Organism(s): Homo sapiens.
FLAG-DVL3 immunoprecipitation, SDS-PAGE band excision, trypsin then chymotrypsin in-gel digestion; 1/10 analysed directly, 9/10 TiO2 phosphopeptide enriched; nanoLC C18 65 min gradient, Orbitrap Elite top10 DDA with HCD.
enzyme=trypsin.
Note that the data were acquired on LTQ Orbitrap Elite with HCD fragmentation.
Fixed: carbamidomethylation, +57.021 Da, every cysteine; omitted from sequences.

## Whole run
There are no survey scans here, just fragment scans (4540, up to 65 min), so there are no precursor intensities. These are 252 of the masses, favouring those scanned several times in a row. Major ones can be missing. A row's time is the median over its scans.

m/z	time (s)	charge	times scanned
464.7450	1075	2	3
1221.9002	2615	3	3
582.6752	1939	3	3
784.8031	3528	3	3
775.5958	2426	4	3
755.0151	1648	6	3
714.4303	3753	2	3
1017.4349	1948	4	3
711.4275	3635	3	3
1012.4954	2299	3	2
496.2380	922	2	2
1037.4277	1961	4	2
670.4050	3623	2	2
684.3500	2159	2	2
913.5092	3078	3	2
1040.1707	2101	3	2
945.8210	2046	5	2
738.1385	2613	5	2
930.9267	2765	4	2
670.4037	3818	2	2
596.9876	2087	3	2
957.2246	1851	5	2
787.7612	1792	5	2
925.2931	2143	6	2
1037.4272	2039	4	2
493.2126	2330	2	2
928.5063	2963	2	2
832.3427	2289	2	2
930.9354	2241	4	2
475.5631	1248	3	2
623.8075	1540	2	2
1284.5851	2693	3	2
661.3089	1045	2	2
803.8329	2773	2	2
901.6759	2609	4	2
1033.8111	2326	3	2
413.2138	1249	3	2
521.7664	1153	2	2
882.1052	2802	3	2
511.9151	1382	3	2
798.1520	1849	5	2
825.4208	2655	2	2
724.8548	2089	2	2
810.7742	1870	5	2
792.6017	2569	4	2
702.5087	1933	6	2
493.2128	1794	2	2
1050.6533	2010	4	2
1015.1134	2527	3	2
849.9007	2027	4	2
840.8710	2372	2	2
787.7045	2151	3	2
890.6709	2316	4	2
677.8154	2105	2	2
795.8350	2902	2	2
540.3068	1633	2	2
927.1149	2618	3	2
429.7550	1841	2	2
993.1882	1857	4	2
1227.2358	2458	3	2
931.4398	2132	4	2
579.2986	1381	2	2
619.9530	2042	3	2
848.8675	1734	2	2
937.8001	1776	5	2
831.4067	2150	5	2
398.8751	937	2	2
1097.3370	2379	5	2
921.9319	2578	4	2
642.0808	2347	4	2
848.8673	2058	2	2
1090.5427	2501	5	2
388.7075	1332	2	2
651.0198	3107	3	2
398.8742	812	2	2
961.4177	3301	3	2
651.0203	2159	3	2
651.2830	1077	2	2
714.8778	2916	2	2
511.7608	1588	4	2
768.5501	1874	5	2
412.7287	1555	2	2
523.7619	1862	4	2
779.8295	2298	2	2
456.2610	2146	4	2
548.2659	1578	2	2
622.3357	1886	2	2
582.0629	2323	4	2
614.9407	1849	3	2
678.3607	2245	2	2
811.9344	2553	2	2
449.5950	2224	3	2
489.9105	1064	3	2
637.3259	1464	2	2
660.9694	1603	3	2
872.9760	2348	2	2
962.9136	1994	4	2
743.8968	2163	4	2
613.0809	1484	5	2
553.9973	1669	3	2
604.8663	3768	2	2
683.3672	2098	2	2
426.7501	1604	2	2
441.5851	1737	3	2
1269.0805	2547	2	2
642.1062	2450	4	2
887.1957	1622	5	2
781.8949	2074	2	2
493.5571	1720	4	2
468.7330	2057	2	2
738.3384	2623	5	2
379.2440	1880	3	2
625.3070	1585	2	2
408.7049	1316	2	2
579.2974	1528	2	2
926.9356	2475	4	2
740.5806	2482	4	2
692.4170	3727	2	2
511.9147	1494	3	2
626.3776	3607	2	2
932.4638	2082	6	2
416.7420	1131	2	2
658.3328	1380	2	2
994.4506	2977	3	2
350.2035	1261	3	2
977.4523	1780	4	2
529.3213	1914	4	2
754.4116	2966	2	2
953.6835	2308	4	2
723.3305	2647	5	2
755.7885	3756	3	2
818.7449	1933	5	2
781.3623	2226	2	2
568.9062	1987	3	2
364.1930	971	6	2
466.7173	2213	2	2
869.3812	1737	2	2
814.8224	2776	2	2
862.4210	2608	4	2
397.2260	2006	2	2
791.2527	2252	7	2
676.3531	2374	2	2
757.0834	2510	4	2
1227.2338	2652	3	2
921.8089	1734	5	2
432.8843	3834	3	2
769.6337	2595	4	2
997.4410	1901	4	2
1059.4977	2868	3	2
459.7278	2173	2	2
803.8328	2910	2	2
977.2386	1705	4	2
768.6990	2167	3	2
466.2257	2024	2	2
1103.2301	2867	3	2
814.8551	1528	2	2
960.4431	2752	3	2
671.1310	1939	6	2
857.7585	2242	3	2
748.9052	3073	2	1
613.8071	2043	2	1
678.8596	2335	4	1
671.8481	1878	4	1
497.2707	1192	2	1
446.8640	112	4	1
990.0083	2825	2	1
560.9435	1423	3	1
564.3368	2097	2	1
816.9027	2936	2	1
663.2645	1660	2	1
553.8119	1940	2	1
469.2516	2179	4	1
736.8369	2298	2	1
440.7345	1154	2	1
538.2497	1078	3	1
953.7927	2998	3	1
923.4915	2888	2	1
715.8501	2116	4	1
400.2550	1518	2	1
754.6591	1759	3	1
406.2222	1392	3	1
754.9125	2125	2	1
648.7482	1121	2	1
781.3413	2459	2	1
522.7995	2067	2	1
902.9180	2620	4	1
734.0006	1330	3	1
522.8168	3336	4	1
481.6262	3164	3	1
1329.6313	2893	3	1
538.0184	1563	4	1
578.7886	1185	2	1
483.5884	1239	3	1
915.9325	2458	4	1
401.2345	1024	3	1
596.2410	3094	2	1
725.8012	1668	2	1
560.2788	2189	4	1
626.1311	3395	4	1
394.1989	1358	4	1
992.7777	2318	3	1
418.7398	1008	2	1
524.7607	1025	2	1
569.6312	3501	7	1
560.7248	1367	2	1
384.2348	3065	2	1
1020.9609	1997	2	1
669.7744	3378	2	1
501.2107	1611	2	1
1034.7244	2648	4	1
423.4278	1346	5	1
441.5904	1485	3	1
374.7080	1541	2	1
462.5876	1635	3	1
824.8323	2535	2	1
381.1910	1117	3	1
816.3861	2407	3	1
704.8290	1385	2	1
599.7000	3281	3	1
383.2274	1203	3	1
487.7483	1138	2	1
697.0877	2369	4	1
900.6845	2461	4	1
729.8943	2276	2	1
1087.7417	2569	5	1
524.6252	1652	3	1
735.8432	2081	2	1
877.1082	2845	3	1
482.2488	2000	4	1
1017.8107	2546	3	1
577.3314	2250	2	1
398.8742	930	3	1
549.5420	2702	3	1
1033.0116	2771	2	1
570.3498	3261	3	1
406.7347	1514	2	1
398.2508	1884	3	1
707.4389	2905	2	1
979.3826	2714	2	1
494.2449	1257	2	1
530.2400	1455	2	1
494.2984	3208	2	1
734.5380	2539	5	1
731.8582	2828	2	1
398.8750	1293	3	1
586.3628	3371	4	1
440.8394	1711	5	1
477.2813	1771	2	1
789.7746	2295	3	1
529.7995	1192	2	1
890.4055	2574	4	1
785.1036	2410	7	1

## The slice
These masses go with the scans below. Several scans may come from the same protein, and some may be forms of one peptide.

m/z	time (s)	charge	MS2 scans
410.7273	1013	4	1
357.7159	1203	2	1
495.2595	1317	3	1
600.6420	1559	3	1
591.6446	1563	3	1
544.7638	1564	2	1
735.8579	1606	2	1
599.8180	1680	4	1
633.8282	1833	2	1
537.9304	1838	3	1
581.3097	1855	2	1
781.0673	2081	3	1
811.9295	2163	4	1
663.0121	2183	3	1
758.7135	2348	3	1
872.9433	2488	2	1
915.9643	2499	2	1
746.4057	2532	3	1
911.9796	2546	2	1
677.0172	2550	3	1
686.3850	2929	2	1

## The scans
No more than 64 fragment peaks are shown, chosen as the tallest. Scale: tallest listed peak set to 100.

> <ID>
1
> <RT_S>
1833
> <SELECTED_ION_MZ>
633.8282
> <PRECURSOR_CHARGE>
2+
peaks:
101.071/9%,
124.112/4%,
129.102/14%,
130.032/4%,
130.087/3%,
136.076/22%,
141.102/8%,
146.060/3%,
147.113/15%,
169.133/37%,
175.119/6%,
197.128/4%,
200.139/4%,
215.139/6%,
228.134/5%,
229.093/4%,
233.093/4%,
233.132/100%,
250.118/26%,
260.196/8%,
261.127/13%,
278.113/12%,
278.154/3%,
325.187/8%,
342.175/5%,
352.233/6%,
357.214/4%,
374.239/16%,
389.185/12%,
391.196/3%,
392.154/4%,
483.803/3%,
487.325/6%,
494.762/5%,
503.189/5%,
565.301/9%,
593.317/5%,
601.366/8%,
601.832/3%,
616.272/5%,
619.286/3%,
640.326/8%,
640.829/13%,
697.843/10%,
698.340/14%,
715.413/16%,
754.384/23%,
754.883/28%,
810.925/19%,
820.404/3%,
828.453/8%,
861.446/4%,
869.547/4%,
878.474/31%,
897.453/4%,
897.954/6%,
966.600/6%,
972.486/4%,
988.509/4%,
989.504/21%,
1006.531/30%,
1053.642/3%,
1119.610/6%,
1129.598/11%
Matches:
  M(ox)IQYNNLNLK | high
Annotation: immonium Q 101.071; y1-H2O 129.102; y1-NH3 130.087; immonium Y 136.076; y1 147.113; b2-CH4SO 197.128; int NL-CO 200.139; int NL 228.134; int NN 229.093; a2 233.132; int YN-CO 250.118; y2 260.196; b2 261.127; int YN 278.113; b3-CH4SO 325.187; int NNL 342.175; y3-NH3 357.214; y3 374.239; b3 389.185; int YNN 392.154; y4 487.325; y5 601.366; precursor-CH4SO^2+ 601.832; y6 715.413; y7-NH3 861.446; y7 878.474; y8-NH3 989.504; y8 1006.531; y9 1119.610

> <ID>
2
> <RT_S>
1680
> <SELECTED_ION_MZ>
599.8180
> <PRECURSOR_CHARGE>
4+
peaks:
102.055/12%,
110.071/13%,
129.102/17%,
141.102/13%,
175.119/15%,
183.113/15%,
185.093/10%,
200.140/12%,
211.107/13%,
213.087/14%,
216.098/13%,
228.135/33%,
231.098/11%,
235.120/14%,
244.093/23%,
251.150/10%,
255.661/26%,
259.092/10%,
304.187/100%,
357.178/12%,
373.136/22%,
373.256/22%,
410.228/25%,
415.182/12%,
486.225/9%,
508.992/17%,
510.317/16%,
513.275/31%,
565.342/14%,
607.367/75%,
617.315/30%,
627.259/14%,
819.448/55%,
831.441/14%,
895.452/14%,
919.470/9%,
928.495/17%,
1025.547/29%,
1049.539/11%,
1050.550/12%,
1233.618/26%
Matches:
  INEEISVKHLPSTEPDPHVVR | high
Annotation: immonium E 102.055; immonium H 110.071; y1 175.119; int PS 185.093; a2 200.140; b2-NH3 211.107; int PD 213.087; int NE-CO 216.098; b2 228.135; int TE 231.098; int PH 235.120; int NE 244.093; int HL 251.150; y4^2+ 255.661; int EE 259.092; y5^2+ 304.187; b3 357.178; int NEE 373.136; y3 373.256; y7^2+ 410.228; int PSTE 415.182; y4 510.317; y5 607.367; y11^2+ 617.315; int PSTEPD 627.259; y7 819.448; b16^2+ 895.452; y9 1049.539; b9 1050.550; y11 1233.618

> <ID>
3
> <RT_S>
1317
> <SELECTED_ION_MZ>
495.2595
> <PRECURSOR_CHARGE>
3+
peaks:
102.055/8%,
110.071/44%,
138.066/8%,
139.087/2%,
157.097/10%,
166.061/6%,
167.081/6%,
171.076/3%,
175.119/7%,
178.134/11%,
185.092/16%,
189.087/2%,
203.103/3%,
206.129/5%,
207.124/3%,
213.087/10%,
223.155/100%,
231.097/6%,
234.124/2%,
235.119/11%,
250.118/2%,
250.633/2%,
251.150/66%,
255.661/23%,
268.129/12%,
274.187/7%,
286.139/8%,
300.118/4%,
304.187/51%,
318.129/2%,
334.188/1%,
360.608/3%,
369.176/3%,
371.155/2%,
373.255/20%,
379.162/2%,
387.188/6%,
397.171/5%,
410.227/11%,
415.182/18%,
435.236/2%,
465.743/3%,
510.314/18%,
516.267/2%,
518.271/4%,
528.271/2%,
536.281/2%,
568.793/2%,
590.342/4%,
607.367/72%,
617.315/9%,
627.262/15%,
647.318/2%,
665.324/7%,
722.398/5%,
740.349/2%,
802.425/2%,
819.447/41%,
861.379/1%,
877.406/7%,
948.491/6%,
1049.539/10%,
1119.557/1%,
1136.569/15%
Against scan 2, the neutral mass is about 912.49 Da lighter. Recurring here: that scan's y4, y4^2+, y5, y5^2+, y7, y7^2+, y9 and y11^2+.
Matches:
  HLPSTEPDPHVVR | high
Annotation: immonium E 102.055; immonium H 110.071; int PS-CO 157.097; int PS-H2O 167.081; int ST-H2O 171.076; y1 175.119; int PS 185.092; int ST 189.087; int TE-CO 203.103; int PH-CO 207.124; int PD 213.087; a2 223.155; int TE 231.097; int PH 235.119; b2 251.150; y4^2+ 255.661; int PST-H2O 268.129; y2 274.187; int PST 286.139; int STE-H2O 300.118; y5^2+ 304.187; int STE 318.129; int PHV 334.188; y3 373.255; y7^2+ 410.227; int PSTE 415.182; b4 435.236; y8-H2O^2+ 465.743; y4 510.314; y9-H2O^2+ 516.267; b5-H2O 518.271; b5 536.281; y10^2+ 568.793; y5-NH3 590.342; y5 607.367; y11^2+ 617.315; int PSTEPD 627.262; b6-H2O 647.318; b6 665.324; y6 722.398; y7-NH3 802.425; y7 819.447; b8 877.406; y8 948.491; y9 1049.539; y10 1136.569

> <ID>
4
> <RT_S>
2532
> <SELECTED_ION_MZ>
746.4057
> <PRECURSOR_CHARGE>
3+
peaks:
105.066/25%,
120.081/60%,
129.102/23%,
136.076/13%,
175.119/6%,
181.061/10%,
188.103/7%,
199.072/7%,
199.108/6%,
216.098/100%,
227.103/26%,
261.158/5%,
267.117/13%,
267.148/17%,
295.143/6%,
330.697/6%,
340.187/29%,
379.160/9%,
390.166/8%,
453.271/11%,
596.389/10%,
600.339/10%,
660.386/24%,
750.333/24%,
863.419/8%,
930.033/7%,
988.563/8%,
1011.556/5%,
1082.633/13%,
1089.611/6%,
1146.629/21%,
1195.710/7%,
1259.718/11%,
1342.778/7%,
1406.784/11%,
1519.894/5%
Matches:
  SQYPEIIFLGTGSAIPM(ox)KIR | high
Annotation: immonium F 120.081; immonium Y 136.076; y1 175.119; a2 188.103; b2-NH3 199.072; int PE-CO 199.108; b2 216.098; int PE 227.103; int IF 261.158; y5^2+ 330.697; int PEI 340.187; b3 379.160; int YPE 390.166; int PEII 453.271; y5-CH4SO 596.389; int PEIIF 600.339; y5 660.386; y17^2+ 930.033; y9 988.563; y18^2+ 1011.556; y11-CH4SO 1082.633; y10 1089.611; y11 1146.629; y12-CH4SO 1195.710; y12 1259.718; y13-CH4SO 1342.778; y13 1406.784

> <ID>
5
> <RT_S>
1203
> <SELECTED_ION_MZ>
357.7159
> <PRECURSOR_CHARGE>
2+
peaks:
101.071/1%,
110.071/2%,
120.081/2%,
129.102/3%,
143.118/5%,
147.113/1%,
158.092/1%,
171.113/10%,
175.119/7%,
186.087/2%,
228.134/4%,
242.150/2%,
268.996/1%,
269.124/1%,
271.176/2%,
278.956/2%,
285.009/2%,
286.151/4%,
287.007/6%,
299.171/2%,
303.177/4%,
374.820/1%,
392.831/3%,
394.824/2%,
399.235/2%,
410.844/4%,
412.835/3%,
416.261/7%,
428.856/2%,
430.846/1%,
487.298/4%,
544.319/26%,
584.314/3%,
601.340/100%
Matches:
  LGGRSPK | medium
  LGALGGAR | very low
Different peptides fit this precursor.
Annotation under the best match: y1-H2O 129.102; a2 143.118; y1 147.113; b2 171.113; b3 228.134; y4 487.298; y5 544.319; y6-NH3 584.314; y6 601.340

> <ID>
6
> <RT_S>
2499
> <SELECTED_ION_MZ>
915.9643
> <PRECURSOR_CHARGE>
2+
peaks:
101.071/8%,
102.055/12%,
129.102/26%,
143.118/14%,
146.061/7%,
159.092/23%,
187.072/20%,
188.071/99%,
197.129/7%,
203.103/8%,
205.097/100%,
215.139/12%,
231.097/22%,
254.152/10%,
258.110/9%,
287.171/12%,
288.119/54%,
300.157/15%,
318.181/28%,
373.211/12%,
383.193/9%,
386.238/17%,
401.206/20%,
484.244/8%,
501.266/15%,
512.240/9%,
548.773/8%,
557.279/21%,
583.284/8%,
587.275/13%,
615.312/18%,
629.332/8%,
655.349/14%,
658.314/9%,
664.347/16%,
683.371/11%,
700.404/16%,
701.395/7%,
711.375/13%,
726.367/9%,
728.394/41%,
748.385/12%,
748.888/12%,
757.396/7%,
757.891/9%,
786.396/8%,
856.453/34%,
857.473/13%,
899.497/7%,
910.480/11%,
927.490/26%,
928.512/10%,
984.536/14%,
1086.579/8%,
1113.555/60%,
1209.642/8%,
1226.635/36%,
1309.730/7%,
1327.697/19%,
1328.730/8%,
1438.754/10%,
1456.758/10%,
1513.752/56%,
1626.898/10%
Matches:
  TGKVDNIQAGELTEGIW | high
Annotation: immonium Q 101.071; immonium E 102.055; immonium W 159.092; int GE 187.072; int LT-H2O 197.129; int TE-CO 203.103; y1 205.097; int LT 215.139; int TE 231.097; int AGE 258.110; b3 287.171; int TEG 288.119; int GEL 300.157; y2 318.181; b4 386.238; int GELT 401.206; b5-NH3 484.244; b5 501.266; b11^2+ 557.279; b6 615.312; b13^2+ 664.347; a7 700.404; b7-NH3 711.375; b7 728.394; b8 856.453; a9 899.497; b9 927.490; b11 1113.555; b12 1226.635; b13 1327.697; b15 1513.752

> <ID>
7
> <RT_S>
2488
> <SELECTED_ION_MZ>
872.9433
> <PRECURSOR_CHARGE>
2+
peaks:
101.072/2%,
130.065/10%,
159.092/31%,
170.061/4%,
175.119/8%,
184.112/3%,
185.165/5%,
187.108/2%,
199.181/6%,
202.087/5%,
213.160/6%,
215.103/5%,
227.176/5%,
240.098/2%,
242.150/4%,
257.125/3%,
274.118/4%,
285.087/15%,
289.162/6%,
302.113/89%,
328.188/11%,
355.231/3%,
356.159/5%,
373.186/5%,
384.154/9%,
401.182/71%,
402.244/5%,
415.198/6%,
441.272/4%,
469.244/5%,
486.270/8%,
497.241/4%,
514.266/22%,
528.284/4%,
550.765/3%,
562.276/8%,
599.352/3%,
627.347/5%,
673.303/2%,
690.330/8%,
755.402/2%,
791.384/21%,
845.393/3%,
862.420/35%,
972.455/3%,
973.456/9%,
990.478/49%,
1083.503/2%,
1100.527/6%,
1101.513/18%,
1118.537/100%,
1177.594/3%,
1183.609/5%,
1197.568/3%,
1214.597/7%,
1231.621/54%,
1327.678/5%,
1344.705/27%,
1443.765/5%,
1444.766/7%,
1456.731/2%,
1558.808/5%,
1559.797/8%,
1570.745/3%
Matches:
  WDVLIQQATQCLNR | high
Annotation: immonium Q 101.072; immonium W 159.092; y1 175.119; int VL-CO 185.165; int DV-CO 187.108; int LI-CO 199.181; int VL 213.160; int DV 215.103; int LI 227.176; int IQ 242.150; int QQ 257.125; a2 274.118; y2 289.162; b2 302.113; int DVL 328.188; int LIQ 355.231; a3 373.186; b3 401.182; y3 402.244; int DVLI 441.272; a4 486.270; b4 514.266; y9-H2O^2+ 550.765; y4 562.276; a5 599.352; b5 627.347; y5-NH3 673.303; y5 690.330; b6 755.402; y6 791.384; y7-NH3 845.393; y7 862.420; y8-NH3 973.456; y8 990.478; y9-H2O 1100.527; y9-NH3 1101.513; y9 1118.537; b10 1183.609; y10-NH3 1214.597; y10 1231.621; y11-NH3 1327.678; y11 1344.705; y12 1443.765; y12 iso1 1444.766; b12 1456.731; y13 1558.808

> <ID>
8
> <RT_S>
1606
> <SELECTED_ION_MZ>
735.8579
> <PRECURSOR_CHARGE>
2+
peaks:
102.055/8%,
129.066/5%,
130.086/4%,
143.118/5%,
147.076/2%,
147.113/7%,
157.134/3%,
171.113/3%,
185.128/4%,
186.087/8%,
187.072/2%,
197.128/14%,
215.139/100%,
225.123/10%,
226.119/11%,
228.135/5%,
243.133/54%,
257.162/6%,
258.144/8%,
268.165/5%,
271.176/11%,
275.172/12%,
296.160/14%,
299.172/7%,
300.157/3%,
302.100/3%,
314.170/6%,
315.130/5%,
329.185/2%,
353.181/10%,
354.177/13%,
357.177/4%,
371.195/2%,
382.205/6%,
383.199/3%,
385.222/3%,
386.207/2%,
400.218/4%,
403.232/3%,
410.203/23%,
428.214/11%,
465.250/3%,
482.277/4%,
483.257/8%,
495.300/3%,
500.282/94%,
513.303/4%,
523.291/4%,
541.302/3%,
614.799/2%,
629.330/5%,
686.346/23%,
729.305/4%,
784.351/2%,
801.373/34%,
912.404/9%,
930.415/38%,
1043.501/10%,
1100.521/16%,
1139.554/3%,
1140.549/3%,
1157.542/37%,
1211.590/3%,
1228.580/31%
Matches:
  ELAGGLEDGEPQQK | high
Annotation: a1 102.055; int AG 129.066; y1-NH3 130.086; int GL-CO 143.118; y1 147.113; int LA-CO 157.134; int GL 171.113; int LA 185.128; int AGG 186.087; int GE 187.072; a2 215.139; b2-H2O 225.123; int PQ 226.119; int GGL 228.135; b2 243.133; y2-H2O 257.162; y2-NH3 258.144; y2 275.172; b3-H2O 296.160; int LAGG 299.172; int GLE 300.157; int EDG 302.100; b3 314.170; b4-H2O 353.181; int PQQ 354.177; int GGLE 357.177; b4 371.195; y3-H2O 385.222; y3-NH3 386.207; a5 400.218; y3 403.232; b5-H2O 410.203; b5 428.214; y4-NH3 483.257; y4 500.282; a6 513.303; b6-H2O 523.291; b6 541.302; y12^2+ 614.799; y5 629.330; y6 686.346; y7-NH3 784.351; y7 801.373; y8-H2O 912.404; y8 930.415; y9 1043.501; y10 1100.521; y11 1157.542; y12 1228.580

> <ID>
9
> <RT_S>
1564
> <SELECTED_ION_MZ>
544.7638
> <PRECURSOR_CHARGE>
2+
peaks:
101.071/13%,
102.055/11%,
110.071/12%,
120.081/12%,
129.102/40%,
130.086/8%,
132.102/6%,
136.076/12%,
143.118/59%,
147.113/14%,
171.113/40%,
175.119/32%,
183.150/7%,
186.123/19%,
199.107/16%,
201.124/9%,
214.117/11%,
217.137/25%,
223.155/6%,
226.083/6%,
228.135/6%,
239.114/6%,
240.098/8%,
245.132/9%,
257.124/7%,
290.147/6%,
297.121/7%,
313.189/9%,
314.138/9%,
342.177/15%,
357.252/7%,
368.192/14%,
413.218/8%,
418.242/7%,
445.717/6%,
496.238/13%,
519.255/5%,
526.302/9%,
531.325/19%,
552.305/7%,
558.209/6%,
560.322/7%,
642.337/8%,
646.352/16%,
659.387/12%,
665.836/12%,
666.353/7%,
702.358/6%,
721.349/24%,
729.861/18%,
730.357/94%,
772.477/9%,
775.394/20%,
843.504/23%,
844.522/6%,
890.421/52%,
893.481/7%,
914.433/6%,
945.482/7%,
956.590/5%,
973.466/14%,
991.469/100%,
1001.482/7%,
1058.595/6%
Matches:
  PTDEDLKDR | high
Annotation: immonium E 102.055; a2 171.113; y1 175.119; b2 199.107; y2 290.147; b3 314.138; y3 418.242; y7^2+ 445.717; y8^2+ 496.238; y4 531.325; b5 558.209; y5 646.352; y6 775.394; y7 890.421; y8-H2O 973.466; y8 991.469

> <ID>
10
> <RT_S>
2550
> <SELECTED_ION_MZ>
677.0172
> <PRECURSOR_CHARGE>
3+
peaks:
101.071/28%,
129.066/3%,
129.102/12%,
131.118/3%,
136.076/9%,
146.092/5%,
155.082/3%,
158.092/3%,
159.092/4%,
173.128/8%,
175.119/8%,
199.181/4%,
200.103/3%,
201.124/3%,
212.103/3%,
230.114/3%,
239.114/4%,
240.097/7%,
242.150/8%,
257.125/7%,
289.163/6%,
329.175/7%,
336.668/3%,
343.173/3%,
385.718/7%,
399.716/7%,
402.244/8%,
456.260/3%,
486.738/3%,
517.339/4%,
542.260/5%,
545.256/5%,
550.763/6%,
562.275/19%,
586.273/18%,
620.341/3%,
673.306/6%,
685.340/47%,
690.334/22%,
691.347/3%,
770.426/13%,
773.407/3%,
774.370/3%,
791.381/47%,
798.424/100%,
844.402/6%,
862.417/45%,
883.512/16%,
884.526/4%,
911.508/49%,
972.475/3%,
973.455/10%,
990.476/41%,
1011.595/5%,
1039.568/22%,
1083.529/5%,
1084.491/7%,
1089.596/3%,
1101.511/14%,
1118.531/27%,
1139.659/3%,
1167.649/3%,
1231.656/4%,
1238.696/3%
Compared with scan 7, the neutral mass is about 284.16 Da heavier. The peaks in common include scan 7's y2, y3, y4, y5, y6, y7, y8 and y9. Moved by the same mass: that scan's b2 to 586.273 (b5 here), b3 to 685.340 (b6 here), b4 to 798.424 (b7 here), b5 to 911.508 (b8 here), b6 to 1039.568 (b9 here).
Matches:
  AGRWDVLIQQATQCLNR | high
Annotation: a2 101.071; b2 129.066; y1-NH3 158.092; immonium W 159.092; y1 175.119; int QA 200.103; int TQ-H2O 212.103; int TQ 230.114; int IQ 242.150; int QQ 257.125; y2 289.163; b6^2+ 343.173; b7^2+ 399.716; y3 402.244; b8^2+ 456.260; y8-H2O^2+ 486.738; y9-H2O^2+ 550.763; y4 562.275; b5 586.273; y5-NH3 673.306; b6 685.340; y5 690.334; a7 770.426; y6 791.381; b7 798.424; y7-H2O 844.402; y7 862.417; a8 883.512; b8 911.508; y8-H2O 972.475; y8-NH3 973.455; y8 990.476; b9 1039.568; y9-NH3 1101.511; y9 1118.531

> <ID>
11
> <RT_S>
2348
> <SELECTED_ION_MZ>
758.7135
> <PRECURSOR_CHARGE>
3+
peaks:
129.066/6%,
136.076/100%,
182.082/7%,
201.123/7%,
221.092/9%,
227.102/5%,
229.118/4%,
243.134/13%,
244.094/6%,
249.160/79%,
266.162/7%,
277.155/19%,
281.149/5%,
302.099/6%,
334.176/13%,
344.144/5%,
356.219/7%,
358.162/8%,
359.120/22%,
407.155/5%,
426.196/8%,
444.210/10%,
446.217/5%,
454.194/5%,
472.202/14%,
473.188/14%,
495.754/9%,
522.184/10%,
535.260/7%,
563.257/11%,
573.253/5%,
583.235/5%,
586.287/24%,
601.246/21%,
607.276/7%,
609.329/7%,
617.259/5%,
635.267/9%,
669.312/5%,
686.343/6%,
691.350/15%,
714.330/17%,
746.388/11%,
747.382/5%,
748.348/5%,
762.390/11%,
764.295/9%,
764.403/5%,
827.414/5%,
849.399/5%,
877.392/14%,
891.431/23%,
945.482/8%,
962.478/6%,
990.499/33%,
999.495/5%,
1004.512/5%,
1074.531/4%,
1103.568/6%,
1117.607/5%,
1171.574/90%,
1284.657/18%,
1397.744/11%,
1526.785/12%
Matches:
  IYGADDIELLPEAQHKAEVY | high
Annotation: int GA 129.066; immonium Y 136.076; y1 182.082; int DI-CO 201.123; int YG 221.092; int PE 227.102; int DI 229.118; int IE 243.134; int GAD 244.094; a2 249.160; int HK 266.162; b2 277.155; y2 281.149; int ADD 302.099; b3 334.176; int DDI 344.144; int IEL 356.219; int DIE 358.162; int GADD 359.120; int YGAD 407.155; int PEAQ 426.196; int DDIE 473.188; int PEAQH 563.257; y10^2+ 586.287; a6 607.276; y5 609.329; b6-H2O 617.259; b6 635.267; int PEAQHK 691.350; y6 746.388; b7 748.348; a8 849.399; b8 877.392; y8 945.482; y17-NH3^2+ 962.478; y18-H2O^2+ 990.499; y18^2+ 999.495; y9 1074.531; b10 1103.568; y10 1171.574; y11 1284.657; y12 1397.744; y13 1526.785

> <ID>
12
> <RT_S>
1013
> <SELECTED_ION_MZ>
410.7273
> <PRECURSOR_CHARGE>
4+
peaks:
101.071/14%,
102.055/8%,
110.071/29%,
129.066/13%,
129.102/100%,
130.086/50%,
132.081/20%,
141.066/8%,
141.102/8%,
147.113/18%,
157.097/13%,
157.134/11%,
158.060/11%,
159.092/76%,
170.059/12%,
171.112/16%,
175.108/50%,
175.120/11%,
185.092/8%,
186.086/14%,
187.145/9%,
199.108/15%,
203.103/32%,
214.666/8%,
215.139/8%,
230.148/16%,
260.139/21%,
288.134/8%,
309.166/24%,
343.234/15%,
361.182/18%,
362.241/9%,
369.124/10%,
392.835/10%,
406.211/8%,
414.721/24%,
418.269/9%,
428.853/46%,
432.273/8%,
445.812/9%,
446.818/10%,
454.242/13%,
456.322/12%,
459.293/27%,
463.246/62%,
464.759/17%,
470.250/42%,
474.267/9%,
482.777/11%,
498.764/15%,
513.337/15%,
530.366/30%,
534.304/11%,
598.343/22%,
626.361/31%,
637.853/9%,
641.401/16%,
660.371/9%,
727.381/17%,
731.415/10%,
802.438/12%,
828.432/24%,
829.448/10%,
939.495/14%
Matches:
  TTWAIKHAASNPSKK | high
Annotation: immonium H 110.071; y1-H2O 129.102; y1-NH3 130.086; y1 147.113; immonium W 159.092; a2 175.108; b2-H2O 185.092; b2 203.103; y4^2+ 230.148; a3 361.182; y3 362.241; y4 459.293; y9^2+ 470.250; y10^2+ 534.304; y12^2+ 626.361; y6 660.371; y7 731.415; y8 802.438; y9 939.495

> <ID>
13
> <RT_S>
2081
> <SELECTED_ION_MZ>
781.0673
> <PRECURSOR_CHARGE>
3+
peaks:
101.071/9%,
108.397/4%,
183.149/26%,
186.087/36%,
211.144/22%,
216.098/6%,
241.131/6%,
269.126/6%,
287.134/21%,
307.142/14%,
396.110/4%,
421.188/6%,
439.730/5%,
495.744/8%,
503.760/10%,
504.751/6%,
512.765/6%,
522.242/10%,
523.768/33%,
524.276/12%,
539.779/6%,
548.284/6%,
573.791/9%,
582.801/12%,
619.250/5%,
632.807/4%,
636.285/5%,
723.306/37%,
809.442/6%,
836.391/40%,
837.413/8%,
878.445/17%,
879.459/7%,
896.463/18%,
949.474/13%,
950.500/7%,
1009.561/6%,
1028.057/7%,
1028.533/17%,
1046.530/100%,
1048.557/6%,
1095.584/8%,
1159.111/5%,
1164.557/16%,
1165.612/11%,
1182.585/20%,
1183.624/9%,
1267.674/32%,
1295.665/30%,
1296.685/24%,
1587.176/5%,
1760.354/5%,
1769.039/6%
Matches:
  ANTPDRLQQASLPLLSNTNCK | high
Annotation: immonium Q 101.071; int LP-CO 183.149; b2 186.087; int LP 211.144; int NT 216.098; b3-H2O 269.126; b3 287.134; y2 307.142; y3 421.188; b8-H2O^2+ 439.730; b9-H2O^2+ 503.760; b9^2+ 512.765; y4 522.242; y9^2+ 523.768; b10^2+ 548.284; b11-H2O^2+ 582.801; y5-NH3 619.250; y5 636.285; y6 723.306; y7 836.391; b8-H2O 878.445; b8 896.463; y8 949.474; y18^2+ 1028.057; y9-H2O 1028.533; y9 1046.530; b11-H2O 1164.557; b11 1182.585; a12 1267.674; b12 1295.665

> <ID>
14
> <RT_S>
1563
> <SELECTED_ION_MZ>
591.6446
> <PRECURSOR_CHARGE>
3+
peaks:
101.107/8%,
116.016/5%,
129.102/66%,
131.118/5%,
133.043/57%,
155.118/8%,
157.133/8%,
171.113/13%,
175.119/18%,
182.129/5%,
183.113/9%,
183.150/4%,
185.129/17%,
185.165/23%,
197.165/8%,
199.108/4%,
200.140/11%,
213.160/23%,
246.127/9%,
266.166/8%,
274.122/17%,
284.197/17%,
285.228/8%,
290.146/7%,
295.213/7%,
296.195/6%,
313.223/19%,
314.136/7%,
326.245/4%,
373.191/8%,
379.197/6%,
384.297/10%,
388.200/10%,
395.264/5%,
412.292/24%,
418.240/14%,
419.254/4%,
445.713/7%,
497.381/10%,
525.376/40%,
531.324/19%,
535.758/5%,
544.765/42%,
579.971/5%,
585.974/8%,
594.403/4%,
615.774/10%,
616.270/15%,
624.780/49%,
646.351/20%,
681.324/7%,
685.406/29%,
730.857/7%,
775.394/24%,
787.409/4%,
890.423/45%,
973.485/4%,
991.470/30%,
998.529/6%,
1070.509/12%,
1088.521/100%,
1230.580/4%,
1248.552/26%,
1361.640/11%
Against scan 9, the neutral mass is about 684.40 Da heavier. Shared peaks include scan 9's y2, y3, y4, y5, y6, y7, y7^2+ and y8. Moved by the same mass: scan 9's b3 to 998.529 (b9 here).
Matches:
  KAIVICPTDEDLKDR | high
Annotation: a1 101.107; immonium C(cam) 133.043; int AI-CO 157.133; int PT-CO 171.113; y1 175.119; b2-H2O 182.129; b2-NH3 183.113; int AI 185.129; int IV-CO 185.165; int PT 199.108; b2 200.140; int IV 213.160; int IC-CO 246.127; y4^2+ 266.166; int IC 274.122; int AIV 284.197; a3 285.228; y2 290.146; b3-H2O 295.213; b3-NH3 296.195; b3 313.223; int PTD 314.136; int IVI 326.245; int VIC 373.191; y6-H2O^2+ 379.197; a4 384.297; y6^2+ 388.200; b4-NH3 395.264; b4 412.292; y3 418.240; y7^2+ 445.713; a5 497.381; b5 525.376; y4 531.324; y9-H2O^2+ 535.758; y9^2+ 544.765; precursor-NH3^3+ 585.974; y10-H2O^2+ 615.774; y10-NH3^2+ 616.270; y10^2+ 624.780; y5 646.351; y11^2+ 681.324; b6 685.406; y12^2+ 730.857; y6 775.394; y7 890.423; y8 991.470; b9 998.529; y9-H2O 1070.509; y9 1088.521; y10 1248.552; y11 1361.640

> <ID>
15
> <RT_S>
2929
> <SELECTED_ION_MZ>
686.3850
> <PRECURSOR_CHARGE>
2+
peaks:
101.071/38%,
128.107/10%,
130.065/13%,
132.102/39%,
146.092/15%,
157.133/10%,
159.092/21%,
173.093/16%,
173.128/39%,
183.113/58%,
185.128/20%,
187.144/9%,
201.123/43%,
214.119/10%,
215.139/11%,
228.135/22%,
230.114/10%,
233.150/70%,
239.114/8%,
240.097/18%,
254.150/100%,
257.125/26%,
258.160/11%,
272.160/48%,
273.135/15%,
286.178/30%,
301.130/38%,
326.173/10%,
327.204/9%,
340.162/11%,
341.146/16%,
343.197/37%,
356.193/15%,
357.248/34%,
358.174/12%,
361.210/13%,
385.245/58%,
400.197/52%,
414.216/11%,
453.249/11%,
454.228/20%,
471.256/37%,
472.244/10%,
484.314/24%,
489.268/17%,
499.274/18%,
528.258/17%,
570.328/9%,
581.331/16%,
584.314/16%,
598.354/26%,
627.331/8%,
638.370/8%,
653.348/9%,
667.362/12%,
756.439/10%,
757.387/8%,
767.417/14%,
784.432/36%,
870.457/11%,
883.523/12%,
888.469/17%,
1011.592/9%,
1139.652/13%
Matches:
  VTALVNWVQQTL | high
Annotation: immonium Q 101.071; y1 132.102; int AL-CO 157.133; immonium W 159.092; int TA 173.093; a2 173.128; b2-H2O 183.113; int AL 185.128; b2 201.123; int VN 214.119; y2-H2O 215.139; int VQ 228.135; int QT 230.114; y2 233.150; b3-H2O 254.150; int QQ 257.125; b3 272.160; int NW-CO 273.135; int TAL 286.178; int NW 301.130; int LVN 327.204; int QQT-H2O 340.162; y3-H2O 343.197; int VQQ 356.193; a4 357.248; int QQT 358.174; y3 361.210; b4 385.245; int VNW 400.197; int WVQ 414.216; y4-H2O 471.256; y4-NH3 472.244; b5 484.314; y4 489.268; int NWVQ 528.258; y5-H2O 570.328; b6-NH3 581.331; b6 598.354; a7 756.439; y6-NH3 757.387; b7-NH3 767.417; b7 784.432; y7-H2O 870.457

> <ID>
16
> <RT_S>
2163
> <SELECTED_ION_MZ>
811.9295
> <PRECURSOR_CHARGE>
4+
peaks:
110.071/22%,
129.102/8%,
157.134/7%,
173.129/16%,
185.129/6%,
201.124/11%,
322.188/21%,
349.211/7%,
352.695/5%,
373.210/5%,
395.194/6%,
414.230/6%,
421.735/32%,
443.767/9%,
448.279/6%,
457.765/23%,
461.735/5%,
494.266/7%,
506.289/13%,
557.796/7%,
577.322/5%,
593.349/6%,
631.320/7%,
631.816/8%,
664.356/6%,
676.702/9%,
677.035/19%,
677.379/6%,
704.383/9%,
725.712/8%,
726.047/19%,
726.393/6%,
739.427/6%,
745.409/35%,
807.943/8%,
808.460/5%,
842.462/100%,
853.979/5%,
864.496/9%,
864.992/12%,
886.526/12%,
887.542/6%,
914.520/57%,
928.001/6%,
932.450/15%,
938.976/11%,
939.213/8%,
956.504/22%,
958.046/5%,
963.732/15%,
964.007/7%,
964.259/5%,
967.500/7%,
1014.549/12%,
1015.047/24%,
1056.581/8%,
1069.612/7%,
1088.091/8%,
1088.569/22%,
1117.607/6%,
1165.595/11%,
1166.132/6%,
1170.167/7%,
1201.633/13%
Matches:
  ALHPREPLPPIQQHIWN(deam)M(ox)LNPPAEVTTK | low
  ALHPREPLPPIQQHIWNM(ox)LNPPAEVTTK via the M+1 peak | very low
The extra dalton could be deamidation or an isotope peak.
Annotation under the best match: immonium H 110.071; y1-H2O 129.102; a2 157.134; int VT-CO 173.129; b2 185.129; int VT 201.124; b3 322.188; y3 349.211; b6^2+ 352.695; y7^2+ 373.210; int PPAE 395.194; y8^2+ 421.735; y4 448.279; b8^2+ 457.765; int PPAEV 494.266; b9^2+ 506.289; y5 577.322; y6-NH3 631.320; b17^3+ 677.035; b6 704.383; b18^3+ 726.047; b13^2+ 739.427; y7 745.409; b14^2+ 807.943; y8 842.462; b15^2+ 864.496; b15^2+ iso1 864.992; a8 886.526; b8 914.520; y9 956.504; b17^2+ 1015.047; b18^2+ 1088.569

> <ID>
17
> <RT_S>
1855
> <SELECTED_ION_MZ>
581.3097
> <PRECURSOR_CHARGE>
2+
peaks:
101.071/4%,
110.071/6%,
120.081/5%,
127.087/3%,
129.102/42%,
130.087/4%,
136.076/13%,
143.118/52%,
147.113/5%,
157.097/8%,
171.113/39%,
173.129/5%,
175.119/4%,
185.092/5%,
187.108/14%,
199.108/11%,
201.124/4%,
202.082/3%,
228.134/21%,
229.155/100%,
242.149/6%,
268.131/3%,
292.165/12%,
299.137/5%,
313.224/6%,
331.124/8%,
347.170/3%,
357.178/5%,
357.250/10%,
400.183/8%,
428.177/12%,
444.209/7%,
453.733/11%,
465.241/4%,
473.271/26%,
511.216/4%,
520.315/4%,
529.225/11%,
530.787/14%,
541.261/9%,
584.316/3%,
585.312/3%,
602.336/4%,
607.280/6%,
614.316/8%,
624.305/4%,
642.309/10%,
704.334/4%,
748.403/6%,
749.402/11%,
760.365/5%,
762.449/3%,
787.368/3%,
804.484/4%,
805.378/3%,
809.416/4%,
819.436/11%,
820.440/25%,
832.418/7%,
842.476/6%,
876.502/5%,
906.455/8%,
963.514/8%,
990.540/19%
Matches:
  TPSNELYKPL | high
Annotation: immonium Y 136.076; a2 171.113; b2 199.108; y2 229.155; b3-H2O 268.131; int PSN 299.137; int SNE 331.124; int NEL 357.178; y3 357.250; b4 400.183; int PSNE 428.177; int SNEL 444.209; b5-H2O 511.216; y4 520.315; b5 529.225; y9^2+ 530.787; int PSNEL 541.261; a6 614.316; b6-H2O 624.305; b6 642.309; b7-H2O 787.368; b7 805.378; y8 963.514

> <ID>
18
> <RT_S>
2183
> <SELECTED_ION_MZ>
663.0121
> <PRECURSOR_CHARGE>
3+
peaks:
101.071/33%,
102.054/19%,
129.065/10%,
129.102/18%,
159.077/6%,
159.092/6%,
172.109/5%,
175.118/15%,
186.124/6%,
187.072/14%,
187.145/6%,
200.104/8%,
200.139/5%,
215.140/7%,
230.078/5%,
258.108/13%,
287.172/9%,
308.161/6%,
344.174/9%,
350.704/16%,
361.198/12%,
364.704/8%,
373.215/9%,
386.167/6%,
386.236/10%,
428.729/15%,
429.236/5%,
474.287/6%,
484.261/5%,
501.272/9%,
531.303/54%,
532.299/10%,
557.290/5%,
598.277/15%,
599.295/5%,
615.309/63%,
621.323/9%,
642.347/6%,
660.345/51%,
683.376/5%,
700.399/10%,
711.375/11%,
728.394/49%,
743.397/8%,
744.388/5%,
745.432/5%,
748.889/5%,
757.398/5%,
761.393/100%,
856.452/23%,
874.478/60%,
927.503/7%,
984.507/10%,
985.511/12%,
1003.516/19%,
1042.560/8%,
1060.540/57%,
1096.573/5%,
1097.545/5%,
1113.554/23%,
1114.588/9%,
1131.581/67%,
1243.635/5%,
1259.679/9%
Compared with scan 6, the neutral mass is about 156.10 Da heavier. Shared peaks include scan 6's b3, b4, b5, b6, b7, b8 and b11. Shifted by that mass: that scan's y1 to 361.198 (y2 here), y2 to 474.287 (y3 here).
Matches:
  TGKVDNIQAGELTEGIWR | high
Annotation: immonium Q 101.071; immonium E 102.054; int AG 129.065; b2 159.077; immonium W 159.092; int QA-CO 172.109; y1 175.118; int GK 186.124; int GE 187.072; int LT-CO 187.145; int QA 200.104; int LT 215.140; int DN 230.078; int AGE 258.108; b3 287.172; b6^2+ 308.161; y2-NH3 344.174; y2 361.198; b7^2+ 364.704; int QAGE 386.167; b4 386.236; b8^2+ 428.729; y7-NH3^2+ 429.236; y3 474.287; b5 501.272; y4 531.303; b6-NH3 598.277; b6 615.309; y11-H2O^2+ 621.323; y5 660.345; a7 700.399; b7-NH3 711.375; b7 728.394; y6 761.393; b8 856.452; y7 874.478; b10 984.507; y8-H2O 985.511; y8 1003.516; y9 1060.540; b11 1113.554; y10 1131.581

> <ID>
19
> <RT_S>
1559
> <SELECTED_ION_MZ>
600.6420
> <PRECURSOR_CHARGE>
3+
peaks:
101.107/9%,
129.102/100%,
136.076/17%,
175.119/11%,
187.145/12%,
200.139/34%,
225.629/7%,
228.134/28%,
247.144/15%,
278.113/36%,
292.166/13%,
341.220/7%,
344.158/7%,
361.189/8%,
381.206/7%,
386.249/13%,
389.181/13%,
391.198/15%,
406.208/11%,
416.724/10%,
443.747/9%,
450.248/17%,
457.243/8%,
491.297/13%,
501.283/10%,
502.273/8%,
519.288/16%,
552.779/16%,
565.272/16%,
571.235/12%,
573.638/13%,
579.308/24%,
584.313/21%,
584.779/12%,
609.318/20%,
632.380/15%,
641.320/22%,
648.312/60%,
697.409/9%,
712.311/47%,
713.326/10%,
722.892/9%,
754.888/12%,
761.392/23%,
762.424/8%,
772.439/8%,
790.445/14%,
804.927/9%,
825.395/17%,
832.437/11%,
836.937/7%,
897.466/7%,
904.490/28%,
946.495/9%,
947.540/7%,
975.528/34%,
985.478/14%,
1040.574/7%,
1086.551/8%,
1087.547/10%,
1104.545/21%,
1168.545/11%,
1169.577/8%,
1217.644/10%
Matches:
  KYNILGTNAIM(ox)DKM(ox)R | high
Annotation: a1 101.107; immonium Y 136.076; y1 175.119; y3^2+ 225.629; b2 292.166; int NIL 341.220; int GTNA 344.158; y3-CH4SO 386.249; b3-NH3 389.181; int YNI 391.198; b3 406.208; b8-H2O^2+ 443.747; y3 450.248; a4 491.297; b4-H2O 501.283; b4 519.288; y10-CH4SO^2+ 552.779; y4 565.272; precursor-CH4SO^3+ 579.308; y10^2+ 584.779; b11-H2O^2+ 609.318; b5 632.380; y11^2+ 641.320; y5-CH4SO 648.312; y5 712.311; y13^2+ 754.888; b7-H2O 772.439; b7 790.445; y6 825.395; y7-CH4SO 832.437; b8 904.490; b9 975.528; y10-CH4SO 1104.545; y10 1168.545; b11-H2O 1217.644

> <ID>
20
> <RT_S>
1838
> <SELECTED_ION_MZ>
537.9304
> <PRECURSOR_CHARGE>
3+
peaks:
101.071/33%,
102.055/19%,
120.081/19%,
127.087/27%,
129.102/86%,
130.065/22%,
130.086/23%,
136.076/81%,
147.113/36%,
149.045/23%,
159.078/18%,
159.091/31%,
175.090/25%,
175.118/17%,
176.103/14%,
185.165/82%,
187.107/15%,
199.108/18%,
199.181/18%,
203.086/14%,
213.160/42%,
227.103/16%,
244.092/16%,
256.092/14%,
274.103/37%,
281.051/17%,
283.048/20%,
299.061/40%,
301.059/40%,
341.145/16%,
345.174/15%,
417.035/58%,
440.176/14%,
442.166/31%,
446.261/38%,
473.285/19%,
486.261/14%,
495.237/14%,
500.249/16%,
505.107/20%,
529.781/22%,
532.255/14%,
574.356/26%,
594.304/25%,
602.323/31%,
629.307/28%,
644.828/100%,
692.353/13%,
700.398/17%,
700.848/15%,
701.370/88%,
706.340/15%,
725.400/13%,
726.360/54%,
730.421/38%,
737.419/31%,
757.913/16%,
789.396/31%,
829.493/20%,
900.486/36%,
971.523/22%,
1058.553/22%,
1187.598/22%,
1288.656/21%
Matches:
  NPENWAYYKGLEK | high
Annotation: immonium E 102.055; y1-H2O 129.102; y1-NH3 130.086; immonium Y 136.076; y1 147.113; immonium W 159.091; b3 341.145; y4 446.261; y8^2+ 486.261; precursor-NH3^3+ 532.255; y5 574.356; y11^2+ 700.848; y6 737.419; y7 900.486; y8 971.523

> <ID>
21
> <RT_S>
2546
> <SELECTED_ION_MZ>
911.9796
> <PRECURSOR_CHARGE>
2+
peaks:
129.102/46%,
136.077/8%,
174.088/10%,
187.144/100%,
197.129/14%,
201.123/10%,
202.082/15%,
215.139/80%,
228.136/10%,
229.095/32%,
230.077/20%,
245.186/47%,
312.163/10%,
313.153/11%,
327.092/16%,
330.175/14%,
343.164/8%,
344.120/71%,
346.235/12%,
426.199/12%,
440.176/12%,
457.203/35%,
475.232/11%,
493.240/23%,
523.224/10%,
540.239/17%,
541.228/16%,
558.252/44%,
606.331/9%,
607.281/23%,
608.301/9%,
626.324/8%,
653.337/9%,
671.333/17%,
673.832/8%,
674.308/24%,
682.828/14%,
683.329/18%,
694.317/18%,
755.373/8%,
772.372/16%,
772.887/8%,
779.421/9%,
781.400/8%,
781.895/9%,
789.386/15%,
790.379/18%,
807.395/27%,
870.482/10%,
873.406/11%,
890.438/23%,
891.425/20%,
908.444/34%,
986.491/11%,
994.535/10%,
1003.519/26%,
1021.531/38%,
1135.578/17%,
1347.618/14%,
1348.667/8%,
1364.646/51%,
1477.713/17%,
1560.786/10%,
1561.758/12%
Matches:
  NSKYNSLTINNDITLL | high
Annotation: immonium Y 136.077; a2 174.088; int LT-CO 187.144; int LT-H2O 197.129; int SL 201.123; b2 202.082; int LT 215.139; int IN 228.136; int NN 229.095; int ND 230.077; y2 245.186; b3-H2O 312.163; b3-NH3 313.153; b3 330.175; int NND 344.120; y3 346.235; int INND 457.203; b4-H2O 475.232; b4 493.240; b5 607.281; b12-H2O^2+ 673.832; b12-NH3^2+ 674.308; b12^2+ 682.828; b12^2+ iso1 683.329; b6 694.317; b7-H2O 789.386; b7-NH3 790.379; b7 807.395; b8-H2O 890.438; b8-NH3 891.425; b8 908.444; b9-H2O 1003.519; b9 1021.531; b10 1135.578; b12-NH3 1347.618; b12 1364.646; b13 1477.713; b14-H2O 1560.786; b14-NH3 1561.758

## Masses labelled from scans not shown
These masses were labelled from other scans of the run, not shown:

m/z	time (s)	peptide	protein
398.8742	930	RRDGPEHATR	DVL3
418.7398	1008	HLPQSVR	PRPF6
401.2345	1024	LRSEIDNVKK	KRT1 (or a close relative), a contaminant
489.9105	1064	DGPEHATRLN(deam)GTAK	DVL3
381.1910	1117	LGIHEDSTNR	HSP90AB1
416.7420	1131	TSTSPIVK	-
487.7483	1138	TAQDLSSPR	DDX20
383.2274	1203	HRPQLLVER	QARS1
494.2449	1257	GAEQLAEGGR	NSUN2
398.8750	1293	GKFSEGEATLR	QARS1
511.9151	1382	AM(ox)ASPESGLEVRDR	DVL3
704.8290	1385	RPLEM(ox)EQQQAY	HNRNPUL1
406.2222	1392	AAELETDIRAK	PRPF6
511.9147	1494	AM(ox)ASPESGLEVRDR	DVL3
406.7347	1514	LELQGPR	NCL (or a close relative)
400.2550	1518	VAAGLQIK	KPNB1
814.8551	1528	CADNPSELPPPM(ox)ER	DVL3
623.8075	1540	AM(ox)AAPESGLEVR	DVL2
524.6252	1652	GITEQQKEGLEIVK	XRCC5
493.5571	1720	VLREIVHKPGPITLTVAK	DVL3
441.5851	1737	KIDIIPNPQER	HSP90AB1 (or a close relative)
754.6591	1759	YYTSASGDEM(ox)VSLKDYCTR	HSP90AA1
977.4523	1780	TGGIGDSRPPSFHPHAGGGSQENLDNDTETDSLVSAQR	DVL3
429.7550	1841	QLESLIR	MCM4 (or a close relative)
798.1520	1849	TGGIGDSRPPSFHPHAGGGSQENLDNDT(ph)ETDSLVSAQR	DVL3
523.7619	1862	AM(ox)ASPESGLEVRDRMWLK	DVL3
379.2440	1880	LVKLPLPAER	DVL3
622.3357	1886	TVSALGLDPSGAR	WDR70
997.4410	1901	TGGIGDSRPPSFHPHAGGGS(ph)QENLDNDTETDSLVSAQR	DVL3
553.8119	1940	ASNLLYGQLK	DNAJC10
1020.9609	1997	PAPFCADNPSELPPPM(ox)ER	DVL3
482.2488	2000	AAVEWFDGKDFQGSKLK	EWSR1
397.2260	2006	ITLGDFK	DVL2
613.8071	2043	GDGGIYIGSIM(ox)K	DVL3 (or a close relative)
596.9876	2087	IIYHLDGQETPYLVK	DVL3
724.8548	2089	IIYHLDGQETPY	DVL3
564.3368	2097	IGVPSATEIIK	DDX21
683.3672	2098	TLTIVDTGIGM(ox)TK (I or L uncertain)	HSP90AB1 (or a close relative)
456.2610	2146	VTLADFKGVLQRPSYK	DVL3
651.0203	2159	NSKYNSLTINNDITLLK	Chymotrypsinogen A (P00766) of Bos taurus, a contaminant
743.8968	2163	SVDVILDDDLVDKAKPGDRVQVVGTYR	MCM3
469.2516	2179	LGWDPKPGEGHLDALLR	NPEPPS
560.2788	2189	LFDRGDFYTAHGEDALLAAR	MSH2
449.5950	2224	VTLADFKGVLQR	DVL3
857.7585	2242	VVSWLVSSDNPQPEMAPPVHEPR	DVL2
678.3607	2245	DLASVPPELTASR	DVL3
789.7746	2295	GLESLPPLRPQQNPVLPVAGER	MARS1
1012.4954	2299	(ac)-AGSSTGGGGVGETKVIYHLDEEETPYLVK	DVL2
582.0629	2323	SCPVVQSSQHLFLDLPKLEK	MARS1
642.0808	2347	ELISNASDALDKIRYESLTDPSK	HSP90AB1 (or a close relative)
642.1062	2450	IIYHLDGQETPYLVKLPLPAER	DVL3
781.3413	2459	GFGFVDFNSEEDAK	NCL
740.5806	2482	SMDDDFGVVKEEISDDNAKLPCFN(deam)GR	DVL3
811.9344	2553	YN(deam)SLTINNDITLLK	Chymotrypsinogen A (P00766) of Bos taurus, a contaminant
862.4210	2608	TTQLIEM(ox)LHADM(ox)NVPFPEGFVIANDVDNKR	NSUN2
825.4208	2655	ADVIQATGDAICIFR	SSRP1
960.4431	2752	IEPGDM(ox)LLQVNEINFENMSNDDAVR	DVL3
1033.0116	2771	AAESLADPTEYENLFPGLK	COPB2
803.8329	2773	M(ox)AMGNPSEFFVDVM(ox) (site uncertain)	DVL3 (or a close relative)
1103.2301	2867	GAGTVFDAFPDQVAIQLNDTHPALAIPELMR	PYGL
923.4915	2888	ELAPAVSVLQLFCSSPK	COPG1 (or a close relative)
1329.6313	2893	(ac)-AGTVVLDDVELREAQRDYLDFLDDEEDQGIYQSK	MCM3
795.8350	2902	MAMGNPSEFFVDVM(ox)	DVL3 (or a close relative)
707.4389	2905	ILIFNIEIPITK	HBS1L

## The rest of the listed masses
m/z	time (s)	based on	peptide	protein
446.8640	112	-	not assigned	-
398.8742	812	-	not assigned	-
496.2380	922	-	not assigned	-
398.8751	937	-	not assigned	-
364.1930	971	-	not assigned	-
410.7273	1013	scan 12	TTWAIKHAASNPSKK	HNRNPUL1
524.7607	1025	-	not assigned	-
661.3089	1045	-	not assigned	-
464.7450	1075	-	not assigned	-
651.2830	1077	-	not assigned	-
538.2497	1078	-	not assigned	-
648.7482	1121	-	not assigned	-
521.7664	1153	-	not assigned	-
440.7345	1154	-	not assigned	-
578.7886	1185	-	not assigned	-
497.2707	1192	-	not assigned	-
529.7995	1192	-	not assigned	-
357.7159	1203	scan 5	LGGRSPK (uncertain)	RANBP9, if the peptide is right
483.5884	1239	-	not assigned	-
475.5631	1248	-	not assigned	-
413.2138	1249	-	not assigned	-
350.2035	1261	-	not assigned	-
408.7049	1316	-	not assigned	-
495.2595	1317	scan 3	HLPSTEPDPHVVR	HNRNPUL1
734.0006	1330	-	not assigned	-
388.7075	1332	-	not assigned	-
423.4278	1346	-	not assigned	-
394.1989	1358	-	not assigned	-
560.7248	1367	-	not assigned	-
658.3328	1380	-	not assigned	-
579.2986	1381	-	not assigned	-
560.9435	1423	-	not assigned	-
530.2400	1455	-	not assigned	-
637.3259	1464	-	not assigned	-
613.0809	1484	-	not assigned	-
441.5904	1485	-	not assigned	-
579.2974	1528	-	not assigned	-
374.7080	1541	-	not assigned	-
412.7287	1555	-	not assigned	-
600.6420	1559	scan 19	KYNILGTNAIM(ox)DKM(ox)R	HNRNPUL1
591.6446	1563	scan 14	KAIVICPTDEDLKDR	HNRNPUL1
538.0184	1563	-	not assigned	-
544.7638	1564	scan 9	PTDEDLKDR	HNRNPUL1
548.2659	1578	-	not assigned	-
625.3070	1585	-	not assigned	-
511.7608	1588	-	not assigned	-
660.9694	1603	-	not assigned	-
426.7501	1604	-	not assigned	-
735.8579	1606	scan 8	ELAGGLEDGEPQQK	ELAC2
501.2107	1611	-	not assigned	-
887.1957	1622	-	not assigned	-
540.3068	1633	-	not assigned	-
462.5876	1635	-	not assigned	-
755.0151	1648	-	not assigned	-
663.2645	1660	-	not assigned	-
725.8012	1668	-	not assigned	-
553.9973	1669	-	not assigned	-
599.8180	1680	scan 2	INEEISVKHLPSTEPDPHVVR	HNRNPUL1
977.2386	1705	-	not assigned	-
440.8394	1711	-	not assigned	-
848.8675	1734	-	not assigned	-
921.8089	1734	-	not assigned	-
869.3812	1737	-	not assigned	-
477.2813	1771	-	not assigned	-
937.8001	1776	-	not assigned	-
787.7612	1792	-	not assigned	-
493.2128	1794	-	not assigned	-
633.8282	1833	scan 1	M(ox)IQYNNLNLK	MTHFD1
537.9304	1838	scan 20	NPENWAYYKGLEK	NAA15
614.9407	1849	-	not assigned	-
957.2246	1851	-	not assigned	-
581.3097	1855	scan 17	TPSNELYKPL	PDCD6IP
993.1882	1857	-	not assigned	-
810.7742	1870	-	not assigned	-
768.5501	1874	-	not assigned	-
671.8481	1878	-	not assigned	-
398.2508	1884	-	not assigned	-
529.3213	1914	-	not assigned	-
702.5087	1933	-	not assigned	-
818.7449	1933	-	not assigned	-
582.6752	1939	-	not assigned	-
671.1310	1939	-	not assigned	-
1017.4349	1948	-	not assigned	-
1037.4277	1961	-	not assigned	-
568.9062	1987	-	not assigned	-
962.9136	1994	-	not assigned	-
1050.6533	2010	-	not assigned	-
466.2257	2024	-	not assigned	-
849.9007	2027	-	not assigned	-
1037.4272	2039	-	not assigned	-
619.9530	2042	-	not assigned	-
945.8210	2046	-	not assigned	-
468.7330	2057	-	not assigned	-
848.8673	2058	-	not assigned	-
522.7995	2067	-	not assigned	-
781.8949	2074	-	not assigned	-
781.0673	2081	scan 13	ANTPDRLQQASLPLLSNTNCK	Chymotrypsinogen A (P00766) of Bos taurus, a contaminant
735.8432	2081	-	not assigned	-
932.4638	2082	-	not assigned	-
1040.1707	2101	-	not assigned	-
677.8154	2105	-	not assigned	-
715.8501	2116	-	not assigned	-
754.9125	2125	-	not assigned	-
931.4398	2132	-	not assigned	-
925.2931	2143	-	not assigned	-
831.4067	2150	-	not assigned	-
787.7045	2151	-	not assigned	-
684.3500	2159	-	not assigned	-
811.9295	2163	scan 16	ALHPREPLPPIQQHIWN(deam)M(ox)LNPPAEVTTK (uncertain)	XRCC5
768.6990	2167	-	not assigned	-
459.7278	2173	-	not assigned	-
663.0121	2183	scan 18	TGKVDNIQAGELTEGIWR	SSRP1
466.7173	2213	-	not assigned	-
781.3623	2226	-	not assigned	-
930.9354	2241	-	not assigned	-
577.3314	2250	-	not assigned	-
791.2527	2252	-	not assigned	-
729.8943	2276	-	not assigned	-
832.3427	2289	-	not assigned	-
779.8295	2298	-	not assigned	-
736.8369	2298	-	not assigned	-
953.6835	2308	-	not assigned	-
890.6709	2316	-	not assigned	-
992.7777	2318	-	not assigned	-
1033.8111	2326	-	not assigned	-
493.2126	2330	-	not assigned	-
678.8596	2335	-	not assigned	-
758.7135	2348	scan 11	IYGADDIELLPEAQHKAEVY	MTHFD1
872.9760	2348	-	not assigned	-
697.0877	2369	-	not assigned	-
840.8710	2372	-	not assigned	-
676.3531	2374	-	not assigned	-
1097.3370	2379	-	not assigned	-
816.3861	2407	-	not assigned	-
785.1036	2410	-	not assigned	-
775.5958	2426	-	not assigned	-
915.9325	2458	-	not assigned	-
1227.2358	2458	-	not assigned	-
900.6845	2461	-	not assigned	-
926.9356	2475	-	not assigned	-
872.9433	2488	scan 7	WDVLIQQATQCLNR	HNRNPUL1
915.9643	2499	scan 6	TGKVDNIQAGELTEGIW	SSRP1
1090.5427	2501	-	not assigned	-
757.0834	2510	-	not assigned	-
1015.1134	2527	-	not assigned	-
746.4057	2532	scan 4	SQYPEIIFLGTGSAIPM(ox)KIR	ELAC2
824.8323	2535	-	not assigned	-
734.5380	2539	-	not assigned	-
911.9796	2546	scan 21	NSKYNSLTINNDITLL	Chymotrypsinogen A (P00766) of Bos taurus, a contaminant
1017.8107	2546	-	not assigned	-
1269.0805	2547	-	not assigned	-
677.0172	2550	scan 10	AGRWDVLIQQATQCLNR	HNRNPUL1
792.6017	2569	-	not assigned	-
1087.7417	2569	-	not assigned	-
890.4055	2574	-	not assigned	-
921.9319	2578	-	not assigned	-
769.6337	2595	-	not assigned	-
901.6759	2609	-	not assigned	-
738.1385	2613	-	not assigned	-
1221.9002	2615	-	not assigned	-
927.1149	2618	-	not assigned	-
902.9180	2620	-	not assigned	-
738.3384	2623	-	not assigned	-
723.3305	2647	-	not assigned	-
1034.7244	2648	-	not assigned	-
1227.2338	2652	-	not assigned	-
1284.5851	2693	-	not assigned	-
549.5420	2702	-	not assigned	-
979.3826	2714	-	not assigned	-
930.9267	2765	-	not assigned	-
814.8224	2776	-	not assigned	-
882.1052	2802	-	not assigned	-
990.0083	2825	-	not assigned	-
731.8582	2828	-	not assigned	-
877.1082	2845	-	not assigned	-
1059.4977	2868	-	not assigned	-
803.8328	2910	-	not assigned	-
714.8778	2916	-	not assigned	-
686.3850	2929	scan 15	VTALVNWVQQTL	Chymotrypsinogen A (P00766) of Bos taurus, a contaminant
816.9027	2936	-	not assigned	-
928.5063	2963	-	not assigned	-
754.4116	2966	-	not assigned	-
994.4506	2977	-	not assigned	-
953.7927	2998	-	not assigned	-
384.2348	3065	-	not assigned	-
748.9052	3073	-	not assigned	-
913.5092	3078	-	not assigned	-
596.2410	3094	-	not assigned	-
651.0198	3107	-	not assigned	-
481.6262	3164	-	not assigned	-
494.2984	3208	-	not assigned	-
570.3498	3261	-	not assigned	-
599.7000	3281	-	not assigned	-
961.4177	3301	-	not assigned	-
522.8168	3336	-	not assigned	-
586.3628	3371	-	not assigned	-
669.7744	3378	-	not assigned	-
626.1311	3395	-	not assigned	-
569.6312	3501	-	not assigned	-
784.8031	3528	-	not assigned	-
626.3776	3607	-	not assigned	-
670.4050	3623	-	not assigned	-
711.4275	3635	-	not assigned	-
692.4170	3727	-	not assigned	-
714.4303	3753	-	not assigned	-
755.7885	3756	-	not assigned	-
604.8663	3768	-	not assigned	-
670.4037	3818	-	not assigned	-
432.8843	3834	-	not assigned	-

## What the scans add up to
- Scans 1 and 11: 2 peptides of C-1-tetrahydrofolate synthase, cytoplasmic (MTHFD1, P11586). These scans cover residues 304-313 and 833-852 of its 935 residues.
- Scans 2, 3, 7, 9, 10, 12, 14 and 19: 8 peptides of Heterogeneous nuclear ribonucleoprotein U-like protein 1 (HNRNPUL1, Q9BUJ2). These scans cover residues 263-283, 435-463, 474-490 and 527-541 of its 856 residues.
- Scans 4 and 8: 2 peptides of Zinc phosphodiesterase ELAC protein 2 (ELAC2, Q9BQ52). These scans cover residues 478-497 and 798-811 of its 826 residues.
- Scans 6 and 18: 2 peptides of FACT complex subunit SSRP1 (SSRP1, Q08945). These scans cover residues 37-54 of its 709 residues.
- Scans 13, 15 and 21: 3 peptides of Chymotrypsinogen A (P00766, Bos taurus), a common contaminant. These scans cover residues 91-106, 149-169 and 231-242 of its 245 residues.